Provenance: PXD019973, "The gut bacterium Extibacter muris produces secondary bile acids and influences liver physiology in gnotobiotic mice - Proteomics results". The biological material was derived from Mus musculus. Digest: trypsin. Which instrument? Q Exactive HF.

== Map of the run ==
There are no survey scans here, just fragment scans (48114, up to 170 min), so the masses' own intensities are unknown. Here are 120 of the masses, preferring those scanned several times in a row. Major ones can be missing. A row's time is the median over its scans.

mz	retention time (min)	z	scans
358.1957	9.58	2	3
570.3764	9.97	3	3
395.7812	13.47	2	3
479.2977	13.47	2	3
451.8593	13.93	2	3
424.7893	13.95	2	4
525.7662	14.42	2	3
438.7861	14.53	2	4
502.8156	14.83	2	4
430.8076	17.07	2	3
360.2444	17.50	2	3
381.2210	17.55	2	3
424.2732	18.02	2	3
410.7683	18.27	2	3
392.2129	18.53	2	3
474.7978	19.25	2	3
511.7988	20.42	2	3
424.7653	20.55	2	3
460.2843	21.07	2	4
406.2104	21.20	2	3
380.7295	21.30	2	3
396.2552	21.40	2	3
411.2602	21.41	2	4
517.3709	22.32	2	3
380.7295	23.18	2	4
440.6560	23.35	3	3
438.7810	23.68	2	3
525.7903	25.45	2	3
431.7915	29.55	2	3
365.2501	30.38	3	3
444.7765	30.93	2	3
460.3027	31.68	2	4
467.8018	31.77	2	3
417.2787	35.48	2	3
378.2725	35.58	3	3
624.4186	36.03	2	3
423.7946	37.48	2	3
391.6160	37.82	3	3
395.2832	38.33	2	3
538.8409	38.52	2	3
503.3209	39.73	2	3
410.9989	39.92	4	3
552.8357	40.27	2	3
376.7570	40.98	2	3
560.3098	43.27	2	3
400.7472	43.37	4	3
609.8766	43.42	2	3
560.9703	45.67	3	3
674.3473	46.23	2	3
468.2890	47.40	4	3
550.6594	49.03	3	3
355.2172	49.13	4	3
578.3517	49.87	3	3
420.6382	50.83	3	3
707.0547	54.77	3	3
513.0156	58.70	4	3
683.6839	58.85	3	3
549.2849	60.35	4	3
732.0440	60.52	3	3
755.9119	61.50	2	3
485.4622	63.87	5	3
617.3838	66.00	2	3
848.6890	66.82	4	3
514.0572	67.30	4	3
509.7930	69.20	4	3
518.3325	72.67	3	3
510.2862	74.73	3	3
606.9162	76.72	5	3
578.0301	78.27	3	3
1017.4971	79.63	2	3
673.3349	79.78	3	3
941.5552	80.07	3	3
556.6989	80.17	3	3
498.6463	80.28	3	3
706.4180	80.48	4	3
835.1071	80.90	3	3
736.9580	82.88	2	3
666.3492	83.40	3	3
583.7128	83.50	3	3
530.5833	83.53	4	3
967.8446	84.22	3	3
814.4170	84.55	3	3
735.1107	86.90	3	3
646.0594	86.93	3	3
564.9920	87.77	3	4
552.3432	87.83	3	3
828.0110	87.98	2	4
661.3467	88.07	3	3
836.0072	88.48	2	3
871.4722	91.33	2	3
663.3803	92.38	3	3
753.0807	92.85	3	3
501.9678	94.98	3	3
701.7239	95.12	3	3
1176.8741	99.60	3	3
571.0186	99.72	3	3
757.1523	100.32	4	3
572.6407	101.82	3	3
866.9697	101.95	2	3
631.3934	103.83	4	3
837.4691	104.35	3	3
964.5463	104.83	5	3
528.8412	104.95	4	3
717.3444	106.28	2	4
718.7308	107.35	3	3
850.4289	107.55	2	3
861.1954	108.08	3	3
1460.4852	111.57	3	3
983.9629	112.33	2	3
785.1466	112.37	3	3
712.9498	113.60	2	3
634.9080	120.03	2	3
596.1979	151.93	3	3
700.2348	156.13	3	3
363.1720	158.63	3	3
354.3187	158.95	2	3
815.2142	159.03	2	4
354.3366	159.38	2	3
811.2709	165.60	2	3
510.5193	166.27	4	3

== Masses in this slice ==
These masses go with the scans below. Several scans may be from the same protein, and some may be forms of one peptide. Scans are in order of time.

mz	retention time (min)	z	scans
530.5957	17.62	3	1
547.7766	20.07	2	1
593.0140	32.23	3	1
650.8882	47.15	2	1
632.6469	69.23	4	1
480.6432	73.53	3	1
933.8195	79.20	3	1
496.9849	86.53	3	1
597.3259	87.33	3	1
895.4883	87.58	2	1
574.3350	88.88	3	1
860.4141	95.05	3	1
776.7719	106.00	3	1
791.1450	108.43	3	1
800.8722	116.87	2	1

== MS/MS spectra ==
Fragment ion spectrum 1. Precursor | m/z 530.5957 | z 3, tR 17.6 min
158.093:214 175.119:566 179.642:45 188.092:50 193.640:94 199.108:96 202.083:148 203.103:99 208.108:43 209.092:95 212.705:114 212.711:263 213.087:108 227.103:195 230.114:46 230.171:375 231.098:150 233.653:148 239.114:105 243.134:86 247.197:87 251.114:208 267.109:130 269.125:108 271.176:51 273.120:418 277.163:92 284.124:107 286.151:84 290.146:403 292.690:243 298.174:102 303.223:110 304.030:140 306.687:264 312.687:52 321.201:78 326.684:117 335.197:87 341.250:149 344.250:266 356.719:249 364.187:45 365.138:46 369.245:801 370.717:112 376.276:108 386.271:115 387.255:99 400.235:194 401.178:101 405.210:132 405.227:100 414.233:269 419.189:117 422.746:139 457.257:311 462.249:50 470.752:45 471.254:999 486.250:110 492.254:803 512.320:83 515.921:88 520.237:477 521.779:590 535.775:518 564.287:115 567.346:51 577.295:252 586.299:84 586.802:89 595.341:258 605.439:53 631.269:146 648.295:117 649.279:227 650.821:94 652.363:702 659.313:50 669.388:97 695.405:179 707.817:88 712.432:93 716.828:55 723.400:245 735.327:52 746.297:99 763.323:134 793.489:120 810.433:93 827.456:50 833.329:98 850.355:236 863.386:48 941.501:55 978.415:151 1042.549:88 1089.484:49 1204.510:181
Leading candidate: [TMT6plex]-RPEGASNETERD, probability 0.99
From: Peroxisomal membrane protein PEX14 (Pex14, Q9R0A0)
Annotated peaks: 193.640: b1++, 199.108: PE-CO internal, 202.083: SN internal, 203.103: ET-CO internal, 209.092: PE-H2O internal, 213.087: ET-H2O internal, 227.103: PE internal, 230.171: tag ion, 231.098: ET internal, 233.653: b2-NH3++, 273.120: y2-NH3+, 284.124: PEG internal, 286.151: ER internal, 290.146: y2+, 298.174: b3-NH3++, 306.687: b3++, 326.684: b4-NH3++, 335.197: b4++, 370.717: b5++, 386.271: b1+, 401.178: y3-H2O+, 405.227: b6-H2O++, 414.233: b6++, 419.189: y3+, 462.249: b7-H2O++, 471.254: b7++, 520.237: y4+, 535.775: b8++, 577.295: b9-H2O++, 586.299: b9++, 586.802: b9++ M+1, 595.341: b3-NH3+, 631.269: y5-H2O+, 649.279: y5+, 650.821: b10++, 652.363: b4-NH3+, 669.388: b4+, 723.400: b5-NH3+, 746.297: y6-NH3+, 763.323: y6+, 810.433: b6-NH3+, 827.456: b6+, 833.329: y7-NH3+, 850.355: y7+, 941.501: b7+, 978.415: y9+, 1204.510: y11+

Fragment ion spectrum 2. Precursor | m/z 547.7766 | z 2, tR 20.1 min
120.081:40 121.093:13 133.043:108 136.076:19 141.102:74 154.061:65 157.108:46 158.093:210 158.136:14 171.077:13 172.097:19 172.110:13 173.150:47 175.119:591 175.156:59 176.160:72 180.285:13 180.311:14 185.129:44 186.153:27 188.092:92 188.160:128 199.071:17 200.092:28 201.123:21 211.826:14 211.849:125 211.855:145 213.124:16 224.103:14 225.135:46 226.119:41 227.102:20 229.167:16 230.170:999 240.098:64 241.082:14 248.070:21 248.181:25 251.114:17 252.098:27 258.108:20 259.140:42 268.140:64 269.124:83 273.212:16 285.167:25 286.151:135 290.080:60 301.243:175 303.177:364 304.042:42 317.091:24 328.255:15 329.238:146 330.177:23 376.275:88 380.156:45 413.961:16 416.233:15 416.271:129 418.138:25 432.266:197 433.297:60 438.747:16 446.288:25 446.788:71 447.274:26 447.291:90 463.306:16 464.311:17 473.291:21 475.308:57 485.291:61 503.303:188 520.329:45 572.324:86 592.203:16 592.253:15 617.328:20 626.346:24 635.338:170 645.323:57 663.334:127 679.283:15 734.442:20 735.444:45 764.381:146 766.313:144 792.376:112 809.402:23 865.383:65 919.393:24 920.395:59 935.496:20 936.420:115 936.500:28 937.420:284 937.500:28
Leading candidate: [TMT6plex]-VSSC[Carbamidomethyl]EQR, probability 0.99
From: Palladin (Palld, Q9ET54)
Annotated peaks: 133.043: imm(C(cam)), 157.108: y1-H2O+, 158.093: y1-NH3+, 175.119: y1+, 230.170: tag ion, 285.167: y2-H2O+, 286.151: y2-NH3+, 301.243: a1+, 303.177: y2+, 329.238: b1+, 416.271: b2+, 418.138: C[Carbamidomethyl]EQ internal, 475.308: a3+, 485.291: b3-H2O+, 503.303: b3+, 592.253: y4+, 635.338: a4+, 645.323: b4-H2O+, 663.334: b4+, 679.283: y5+, 764.381: a5+, 766.313: y6+, 792.376: b5+

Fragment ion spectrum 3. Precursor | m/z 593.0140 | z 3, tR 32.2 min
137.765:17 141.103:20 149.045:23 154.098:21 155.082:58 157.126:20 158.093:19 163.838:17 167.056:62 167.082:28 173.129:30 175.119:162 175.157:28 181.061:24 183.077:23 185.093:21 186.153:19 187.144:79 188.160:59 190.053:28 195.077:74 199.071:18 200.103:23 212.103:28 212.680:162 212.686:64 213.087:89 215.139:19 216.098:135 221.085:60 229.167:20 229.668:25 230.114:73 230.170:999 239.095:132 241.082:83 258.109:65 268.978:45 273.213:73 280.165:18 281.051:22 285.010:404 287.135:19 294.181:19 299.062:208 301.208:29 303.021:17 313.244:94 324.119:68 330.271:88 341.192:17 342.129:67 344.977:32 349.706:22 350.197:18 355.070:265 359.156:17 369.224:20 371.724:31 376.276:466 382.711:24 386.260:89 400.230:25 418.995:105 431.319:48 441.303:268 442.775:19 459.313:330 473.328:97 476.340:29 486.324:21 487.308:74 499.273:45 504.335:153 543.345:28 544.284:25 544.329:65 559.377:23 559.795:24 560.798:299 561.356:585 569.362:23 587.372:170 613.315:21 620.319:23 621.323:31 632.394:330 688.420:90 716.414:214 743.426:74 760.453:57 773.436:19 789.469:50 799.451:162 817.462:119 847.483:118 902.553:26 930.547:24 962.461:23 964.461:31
Leading candidate: K[TMT6plex]TQETLSQAGQK[TMT6plex], probability 0.98
From: Tumor protein D54 (Tpd52l2, Q9CYZ2)
Annotated peaks: 230.170: tag ion, 287.135: SQA internal, 330.271: a1+, 349.706: b4-H2O++, 350.197: b4-NH3++, 359.156: TQE internal, 376.276: y1+, 400.230: b5-H2O++, 431.319: a2+, 441.303: b2-H2O+, 459.313: b2+, 486.324: y2-H2O+, 487.308: y2-NH3+, 504.335: y2+, 543.345: y3-H2O+, 544.329: y3-NH3+, 559.377: a3+, 561.356: y3+, 569.362: b3-H2O+, 587.372: b3+, 632.394: y4+, 688.420: a4+, 716.414: b4+, 743.426: y5-NH3+, 760.453: y5+, 789.469: a5+, 799.451: b5-H2O+, 817.462: b5+, 847.483: y6+, 902.553: a6+, 930.547: b6+

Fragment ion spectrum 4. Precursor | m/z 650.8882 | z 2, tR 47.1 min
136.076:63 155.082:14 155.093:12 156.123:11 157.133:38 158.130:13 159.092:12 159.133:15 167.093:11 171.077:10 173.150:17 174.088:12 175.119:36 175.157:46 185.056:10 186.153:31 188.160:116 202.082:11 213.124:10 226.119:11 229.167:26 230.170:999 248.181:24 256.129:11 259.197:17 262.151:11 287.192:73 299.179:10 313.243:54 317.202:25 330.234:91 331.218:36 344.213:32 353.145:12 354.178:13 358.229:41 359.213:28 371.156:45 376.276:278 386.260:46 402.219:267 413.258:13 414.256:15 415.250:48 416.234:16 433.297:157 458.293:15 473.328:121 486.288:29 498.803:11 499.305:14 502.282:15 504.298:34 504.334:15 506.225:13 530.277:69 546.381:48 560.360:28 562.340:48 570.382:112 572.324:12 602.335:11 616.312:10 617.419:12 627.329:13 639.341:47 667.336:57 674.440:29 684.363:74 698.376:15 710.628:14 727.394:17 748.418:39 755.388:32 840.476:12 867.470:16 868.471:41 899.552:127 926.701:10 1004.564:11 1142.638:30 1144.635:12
Leading candidate: [TMT6plex]-GDPQGALGK[TMT6plex], probability 0.99
From: Epiplakin (Eppk1, Q8R0W0)
Annotated peaks: 230.170: tag ion, 259.197: a1+, 287.192: b1+, 354.178: PQGA internal, 376.276: y1+, 402.219: b2+, 433.297: y2+, 546.381: y3+, 617.419: y4+, 627.329: b4+, 674.440: y5+, 727.394: a6+, 755.388: b6+, 840.476: a7+, 868.471: b7+, 899.552: y7+

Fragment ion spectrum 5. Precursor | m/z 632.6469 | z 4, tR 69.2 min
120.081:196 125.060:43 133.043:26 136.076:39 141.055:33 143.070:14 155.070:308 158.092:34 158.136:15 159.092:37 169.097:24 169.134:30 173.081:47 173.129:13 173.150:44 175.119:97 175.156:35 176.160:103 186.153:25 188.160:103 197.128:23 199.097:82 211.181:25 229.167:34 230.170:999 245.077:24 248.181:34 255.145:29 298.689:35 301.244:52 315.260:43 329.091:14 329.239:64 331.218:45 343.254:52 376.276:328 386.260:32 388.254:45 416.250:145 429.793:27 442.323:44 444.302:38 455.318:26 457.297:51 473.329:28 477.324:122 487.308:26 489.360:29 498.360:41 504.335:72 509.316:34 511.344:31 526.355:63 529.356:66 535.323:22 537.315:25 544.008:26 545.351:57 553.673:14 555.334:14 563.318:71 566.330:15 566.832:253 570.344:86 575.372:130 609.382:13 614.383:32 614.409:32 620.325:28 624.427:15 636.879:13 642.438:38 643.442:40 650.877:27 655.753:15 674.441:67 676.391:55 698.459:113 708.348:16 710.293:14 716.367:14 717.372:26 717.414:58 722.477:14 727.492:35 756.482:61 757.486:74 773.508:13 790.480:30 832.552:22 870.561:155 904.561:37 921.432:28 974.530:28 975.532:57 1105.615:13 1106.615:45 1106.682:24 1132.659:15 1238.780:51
Leading candidate: [TMT6plex]-WFPK[TMT6plex]DPAK[TMT6plex]PVVAQK[TMT6plex], probability 0.99
From: CDGSH iron-sulfur domain-containing protein 3, mitochondrial (Cisd3, B1AR13)
Annotated peaks: 120.081: imm(F), 159.092: imm(W), 230.170: tag ion, 376.276: y1+, 388.254: a1+, 416.250: b1+, 487.308: y2-NH3+, 504.335: y2+, 509.316: b4++, 526.355: PAK[TMT6plex] internal, 535.323: a2+, 563.318: b2+, 566.832: b5++, 570.344: PK[TMT6plex]D internal, 575.372: y3+, 614.409: y7++, 650.877: b7++, 655.753: y12+++, 674.441: y4+, 698.459: y9++, 717.414: FPK[TMT6plex]D internal, 722.477: PAK[TMT6plex]PV internal, 756.482: y5-NH3+, 773.508: y5+, 870.561: y6+, 1132.659: b5+

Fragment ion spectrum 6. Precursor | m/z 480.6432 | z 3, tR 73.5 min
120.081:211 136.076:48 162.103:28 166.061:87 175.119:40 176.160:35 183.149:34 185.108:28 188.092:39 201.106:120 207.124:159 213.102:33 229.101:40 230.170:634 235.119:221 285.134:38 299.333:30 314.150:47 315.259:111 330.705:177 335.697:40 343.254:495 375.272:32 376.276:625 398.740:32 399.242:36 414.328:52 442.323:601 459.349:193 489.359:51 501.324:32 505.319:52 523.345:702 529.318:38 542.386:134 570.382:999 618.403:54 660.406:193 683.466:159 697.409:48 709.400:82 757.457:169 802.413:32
Leading candidate: [TMT6plex]-LVQIPHFK[TMT6plex], probability 0.99
From: Zinc finger protein ZPR1 (Zpr1, Q62384)
Annotated peaks: 120.081: imm(F), 207.124: PH-CO internal, 230.170: tag ion, 235.119: PH internal, 285.134: HF internal, 315.259: a1+, 330.705: y3++, 343.254: b1+, 376.276: y1+, 414.328: a2+, 442.323: b2+, 523.345: y2+, 542.386: a3+, 570.382: b3+, 660.406: y3+, 683.466: b4+, 757.457: y4+

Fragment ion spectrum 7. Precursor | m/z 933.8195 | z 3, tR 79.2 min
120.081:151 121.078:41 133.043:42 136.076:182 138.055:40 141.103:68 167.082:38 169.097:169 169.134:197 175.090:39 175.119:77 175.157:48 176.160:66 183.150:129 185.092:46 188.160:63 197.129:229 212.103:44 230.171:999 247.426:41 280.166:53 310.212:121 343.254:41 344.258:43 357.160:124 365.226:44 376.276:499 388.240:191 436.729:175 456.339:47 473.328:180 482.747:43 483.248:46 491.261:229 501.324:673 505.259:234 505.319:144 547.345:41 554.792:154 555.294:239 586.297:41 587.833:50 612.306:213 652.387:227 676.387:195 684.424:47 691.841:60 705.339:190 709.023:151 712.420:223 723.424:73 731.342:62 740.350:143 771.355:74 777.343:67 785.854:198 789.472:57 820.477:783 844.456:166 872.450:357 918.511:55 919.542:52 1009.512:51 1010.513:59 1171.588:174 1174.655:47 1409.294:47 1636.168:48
Leading candidate: [TMT6plex]-GTLPNC[Carbamidomethyl]HVDGEC[Carbamidomethyl]PVLVPAFEK[TMT6plex] with an M+2 precursor, probability 0.99
From: Microtubule-associated tumor suppressor 1 homolog (Mtus1, Q5HZI1)
Annotated peaks: 120.081: imm(F), 133.043: imm(C(cam)), 141.103: PA-CO internal, 169.097: PA internal, 169.134: PV-CO internal, 197.129: PV internal, 212.103: PN internal, 230.171: tag ion, 310.212: PVL internal, 357.160: C[Carbamidomethyl]PV internal, 376.276: y1+, 388.240: b2+, 473.328: a3+, 501.324: b3+, 505.259: b7++, 505.319: y2+, 554.792: b8++, 555.294: b8++ M+1, 612.306: b9++, 652.387: y3+, 684.424: a5+, 705.339: b11++, 712.420: b5+, 723.424: y4+, 820.477: y5+, 844.456: a6+, 872.450: b6+, 919.542: y6+, 1009.512: b7+, 1010.513: b7+ M+1

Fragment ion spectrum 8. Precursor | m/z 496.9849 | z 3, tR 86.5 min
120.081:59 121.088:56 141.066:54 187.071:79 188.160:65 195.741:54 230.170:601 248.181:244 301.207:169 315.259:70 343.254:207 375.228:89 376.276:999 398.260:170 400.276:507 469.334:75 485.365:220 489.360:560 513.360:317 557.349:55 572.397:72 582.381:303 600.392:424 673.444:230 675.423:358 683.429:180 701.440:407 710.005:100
Leading candidate: [TMT6plex]-LGLSTLGELK[TMT6plex], probability 0.99
From: Tumor protein D54 (Tpd52l2, Q9CYZ2)
Annotated peaks: 187.071: GE internal, 230.170: tag ion, 315.259: a1+, 343.254: b1+, 376.276: y1+, 400.276: b2+, 485.365: a3+, 489.360: y2+, 513.360: b3+, 572.397: a4+, 582.381: b4-H2O+, 600.392: b4+, 673.444: a5+, 675.423: y4+, 683.429: b5-H2O+, 701.440: b5+

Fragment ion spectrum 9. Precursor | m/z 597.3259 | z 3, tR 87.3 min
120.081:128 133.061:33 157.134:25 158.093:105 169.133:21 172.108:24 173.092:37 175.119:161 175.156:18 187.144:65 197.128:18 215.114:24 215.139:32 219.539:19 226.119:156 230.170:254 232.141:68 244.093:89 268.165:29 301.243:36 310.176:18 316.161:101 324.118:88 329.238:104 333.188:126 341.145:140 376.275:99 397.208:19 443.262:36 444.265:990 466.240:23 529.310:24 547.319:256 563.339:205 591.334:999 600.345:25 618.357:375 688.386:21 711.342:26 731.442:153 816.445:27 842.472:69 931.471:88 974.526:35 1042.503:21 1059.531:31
Leading candidate: [TMT6plex]-VDFPQDQLATLTGR, probability 0.99
From: Malate dehydrogenase, mitochondrial (Mdh2, P08249)
Annotated peaks: 120.081: imm(F), 158.093: y1-NH3+, 173.092: AT internal, 175.119: y1+, 187.144: TL-CO internal, 197.128: TL-H2O internal, 215.114: y2-NH3+, 215.139: TL internal, 226.119: PQ internal, 230.170: tag ion, 232.141: y2+, 244.093: QD internal, 301.243: a1+, 316.161: y3-NH3+, 329.238: b1+, 333.188: y3+, 341.145: PQD internal, 444.265: b2+, 529.310: y5-H2O+, 547.319: y5+, 563.339: a3+, 591.334: b3+, 600.345: y6-H2O+, 618.357: y6+, 688.386: b4+, 731.442: y7+, 816.445: b5+, 842.472: y8-NH3+, 931.471: b6+, 974.526: y9+, 1042.503: b7-NH3+, 1059.531: b7+

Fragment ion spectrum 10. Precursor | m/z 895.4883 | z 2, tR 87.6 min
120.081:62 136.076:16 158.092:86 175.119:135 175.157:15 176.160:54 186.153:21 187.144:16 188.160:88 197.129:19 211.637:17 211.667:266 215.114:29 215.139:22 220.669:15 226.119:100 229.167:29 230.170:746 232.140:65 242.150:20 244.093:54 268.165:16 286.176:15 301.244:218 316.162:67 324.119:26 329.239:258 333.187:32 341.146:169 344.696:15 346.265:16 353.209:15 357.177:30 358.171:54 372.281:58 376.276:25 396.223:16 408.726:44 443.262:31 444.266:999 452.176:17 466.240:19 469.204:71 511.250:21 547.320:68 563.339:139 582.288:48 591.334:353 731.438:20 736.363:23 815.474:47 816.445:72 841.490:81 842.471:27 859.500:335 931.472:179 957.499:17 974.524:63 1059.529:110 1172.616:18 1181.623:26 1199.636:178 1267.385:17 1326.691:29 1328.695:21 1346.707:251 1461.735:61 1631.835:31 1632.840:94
Same neutral mass as scan 9, at another charge and at about the same time. Shared peaks include that scan's b6+, b7+, y1+, y2+, y3+, y5+, y7+ and y9+.
Leading candidate: [TMT6plex]-VDFPQDQLATLTGR, probability 0.99
From: Malate dehydrogenase, mitochondrial (Mdh2, P08249)
Annotated peaks: 120.081: imm(F), 158.092: y1-NH3+, 175.119: y1+, 187.144: TL-CO internal, 197.129: TL-H2O internal, 215.114: y2-NH3+, 215.139: TL internal, 226.119: PQ internal, 230.170: tag ion, 232.140: y2+, 242.150: QL internal, 244.093: QD internal, 268.165: LAT-H2O internal, 286.176: LAT internal, 301.244: a1+, 316.162: y3-NH3+, 329.239: b1+, 333.187: y3+, 341.146: PQD internal, 357.177: DQL internal, 444.266: b2+, 469.204: PQDQ internal, 547.320: y5+, 563.339: a3+, 582.288: PQDQL internal, 591.334: b3+, 731.438: y7+, 816.445: b5+, 841.490: y8-H2O+, 842.471: y8-NH3+, 859.500: y8+, 931.472: b6+, 957.499: y9-NH3+, 974.524: y9+, 1059.529: b7+, 1172.616: b8+, 1181.623: y11-H2O+, 1199.636: y11+, 1326.691: b10-H2O+, 1328.695: y12-H2O+, 1346.707: y12+, 1461.735: y13+

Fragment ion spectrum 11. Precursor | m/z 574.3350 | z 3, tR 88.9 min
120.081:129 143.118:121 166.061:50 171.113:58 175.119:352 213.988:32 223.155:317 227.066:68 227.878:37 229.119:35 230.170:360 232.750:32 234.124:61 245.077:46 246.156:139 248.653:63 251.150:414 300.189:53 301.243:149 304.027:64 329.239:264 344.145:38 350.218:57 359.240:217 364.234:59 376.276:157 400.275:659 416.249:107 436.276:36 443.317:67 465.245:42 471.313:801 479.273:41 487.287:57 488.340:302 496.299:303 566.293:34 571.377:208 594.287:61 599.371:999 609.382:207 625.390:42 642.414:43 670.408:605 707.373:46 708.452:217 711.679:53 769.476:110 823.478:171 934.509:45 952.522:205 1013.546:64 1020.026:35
Leading candidate: [TMT6plex]-VAAQAVEDVLHIAR, probability 0.99
From: NAD kinase 2, mitochondrial (Nadk2, Q8C5H8)
Annotated peaks: 143.118: AV-CO internal, 171.113: AV internal, 175.119: y1+, 223.155: LH-CO internal, 227.066: ED-H2O internal, 229.119: VE internal, 230.170: tag ion, 245.077: ED internal, 246.156: y2+, 248.653: y4++, 251.150: LH internal, 301.243: a1+, 329.239: b1+, 344.145: VED internal, 350.218: VLH internal, 359.240: y3+, 364.234: LHI internal, 400.275: b2+, 443.317: a3+, 465.245: DVLH internal, 471.313: b3+, 479.273: y4-NH3+, 496.299: y4+, 571.377: a4+, 599.371: b4+, 609.382: y5+, 642.414: a5+, 670.408: b5+, 708.452: y6+, 769.476: b6+, 823.478: y7+, 934.509: y8-H2O+, 952.522: y8+, 1013.546: b8+

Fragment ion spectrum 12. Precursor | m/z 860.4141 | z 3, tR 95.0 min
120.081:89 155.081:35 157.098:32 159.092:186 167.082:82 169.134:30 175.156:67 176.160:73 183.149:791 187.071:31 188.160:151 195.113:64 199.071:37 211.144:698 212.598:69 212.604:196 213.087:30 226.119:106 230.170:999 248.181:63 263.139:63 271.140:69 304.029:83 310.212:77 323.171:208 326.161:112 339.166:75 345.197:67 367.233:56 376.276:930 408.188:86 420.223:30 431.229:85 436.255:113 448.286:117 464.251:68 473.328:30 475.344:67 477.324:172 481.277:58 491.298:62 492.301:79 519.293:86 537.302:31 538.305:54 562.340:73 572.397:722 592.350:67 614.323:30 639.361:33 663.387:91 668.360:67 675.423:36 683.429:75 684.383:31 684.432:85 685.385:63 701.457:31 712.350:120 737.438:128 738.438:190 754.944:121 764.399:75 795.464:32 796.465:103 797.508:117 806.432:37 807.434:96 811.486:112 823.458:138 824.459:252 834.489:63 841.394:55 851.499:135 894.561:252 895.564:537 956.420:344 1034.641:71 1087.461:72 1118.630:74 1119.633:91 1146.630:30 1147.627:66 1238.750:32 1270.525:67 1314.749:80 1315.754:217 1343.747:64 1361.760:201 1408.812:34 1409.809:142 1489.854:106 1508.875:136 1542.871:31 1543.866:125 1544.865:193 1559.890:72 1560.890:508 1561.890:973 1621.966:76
Leading candidate: [TMT6plex]-GYFDEDMNSILADP[Oxidation]GDDTK[TMT6plex] with an M+2 precursor, probability 0.65
From: Epiplakin (Eppk1, Q8R0W0), if the peptide is right
Annotated peaks: 120.081: imm(F), 230.170: tag ion, 376.276: y1+, 477.324: y2+, 592.350: y3+, 712.350: b4+, 764.399: y5+, 841.394: b5+, 956.420: b6+, 1087.461: b7+, 1270.525: b9-H2O+

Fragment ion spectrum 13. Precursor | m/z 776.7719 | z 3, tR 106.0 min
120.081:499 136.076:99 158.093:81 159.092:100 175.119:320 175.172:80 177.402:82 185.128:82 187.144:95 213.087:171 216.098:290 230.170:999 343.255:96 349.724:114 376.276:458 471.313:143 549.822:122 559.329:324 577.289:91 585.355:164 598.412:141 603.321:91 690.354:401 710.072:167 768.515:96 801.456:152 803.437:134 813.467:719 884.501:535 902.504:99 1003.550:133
Leading candidate: [TMT6plex]-LQNLDALTNLTVLSVQSNR, probability 0.99
From: Protein phosphatase 1 regulatory subunit 7 (Ppp1r7, Q3UM45)
Annotated peaks: 158.093: y1-NH3+, 175.119: y1+, 185.128: AL internal, 216.098: TN internal, 230.170: tag ion, 343.255: b1+, 471.313: b2+, 549.822: y10-H2O++, 585.355: b3+, 603.321: y5+, 690.354: y6+, 803.437: y7+, 813.467: b5+, 884.501: b6+, 902.504: y8+, 1003.550: y9+

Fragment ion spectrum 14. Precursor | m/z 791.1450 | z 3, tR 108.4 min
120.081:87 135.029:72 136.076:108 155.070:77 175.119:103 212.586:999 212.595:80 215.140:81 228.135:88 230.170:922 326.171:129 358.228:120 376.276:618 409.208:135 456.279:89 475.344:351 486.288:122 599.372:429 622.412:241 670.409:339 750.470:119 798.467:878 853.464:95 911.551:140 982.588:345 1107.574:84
Leading candidate: [TMT6plex]-QAGLAQIAPDLTLVQFVK[TMT6plex] with an M+1 precursor, probability 0.99
From: Solute carrier organic anion transporter family member 2B1 (Slco2b1, Q8BXB6)
Annotated peaks: 120.081: imm(F), 215.140: LT internal, 228.135: VQ internal, 230.170: tag ion, 326.171: PDL internal, 358.228: b1+, 376.276: y1+, 475.344: y2+, 486.288: b3+, 599.372: b4+, 622.412: y3+, 670.409: b5+, 750.470: y4+, 798.467: b6+, 911.551: b7+, 982.588: b8+

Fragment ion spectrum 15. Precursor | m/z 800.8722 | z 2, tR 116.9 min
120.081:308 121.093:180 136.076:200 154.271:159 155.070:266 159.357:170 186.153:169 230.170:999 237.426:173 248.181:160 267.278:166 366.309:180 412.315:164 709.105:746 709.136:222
Leading candidate: no confident match

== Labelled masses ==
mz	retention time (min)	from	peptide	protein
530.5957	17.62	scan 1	[TMT6plex]-RPEGASNETERD	Pex14
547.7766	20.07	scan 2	[TMT6plex]-VSSC[Carbamidomethyl]EQR	Palld
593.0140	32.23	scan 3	K[TMT6plex]TQETLSQAGQK[TMT6plex]	Tpd52l2
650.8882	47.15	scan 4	[TMT6plex]-GDPQGALGK[TMT6plex]	Eppk1
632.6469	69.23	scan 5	[TMT6plex]-WFPK[TMT6plex]DPAK[TMT6plex]PVVAQK[TMT6plex]	Cisd3
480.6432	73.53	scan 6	[TMT6plex]-LVQIPHFK[TMT6plex]	Zpr1
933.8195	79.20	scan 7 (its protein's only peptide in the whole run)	[TMT6plex]-GTLPNC[Carbamidomethyl]HVDGEC[Carbamidomethyl]PVLVPAFEK[TMT6plex] with an M+2 precursor	Mtus1 (rests on one peptide)
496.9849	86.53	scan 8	[TMT6plex]-LGLSTLGELK[TMT6plex]	Tpd52l2
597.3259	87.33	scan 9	[TMT6plex]-VDFPQDQLATLTGR	Mdh2
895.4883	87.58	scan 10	[TMT6plex]-VDFPQDQLATLTGR	Mdh2
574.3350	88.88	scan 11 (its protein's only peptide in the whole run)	[TMT6plex]-VAAQAVEDVLHIAR	Nadk2 (rests on one peptide)
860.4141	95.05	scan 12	[TMT6plex]-GYFDEDMNSILADP[Oxidation]GDDTK[TMT6plex] with an M+2 precursor (uncertain)	Eppk1, if the peptide is right
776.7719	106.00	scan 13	[TMT6plex]-LQNLDALTNLTVLSVQSNR	Ppp1r7
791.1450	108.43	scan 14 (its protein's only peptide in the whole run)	[TMT6plex]-QAGLAQIAPDLTLVQFVK[TMT6plex] with an M+1 precursor	Slco2b1 (rests on one peptide)
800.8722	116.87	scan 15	no label	-

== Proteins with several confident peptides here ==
- Scans 3 and 8: 2 peptides of Tumor protein D54 (Tpd52l2, Q9CYZ2). These scans cover residues 81-90 and 128-139 of its 220 residues.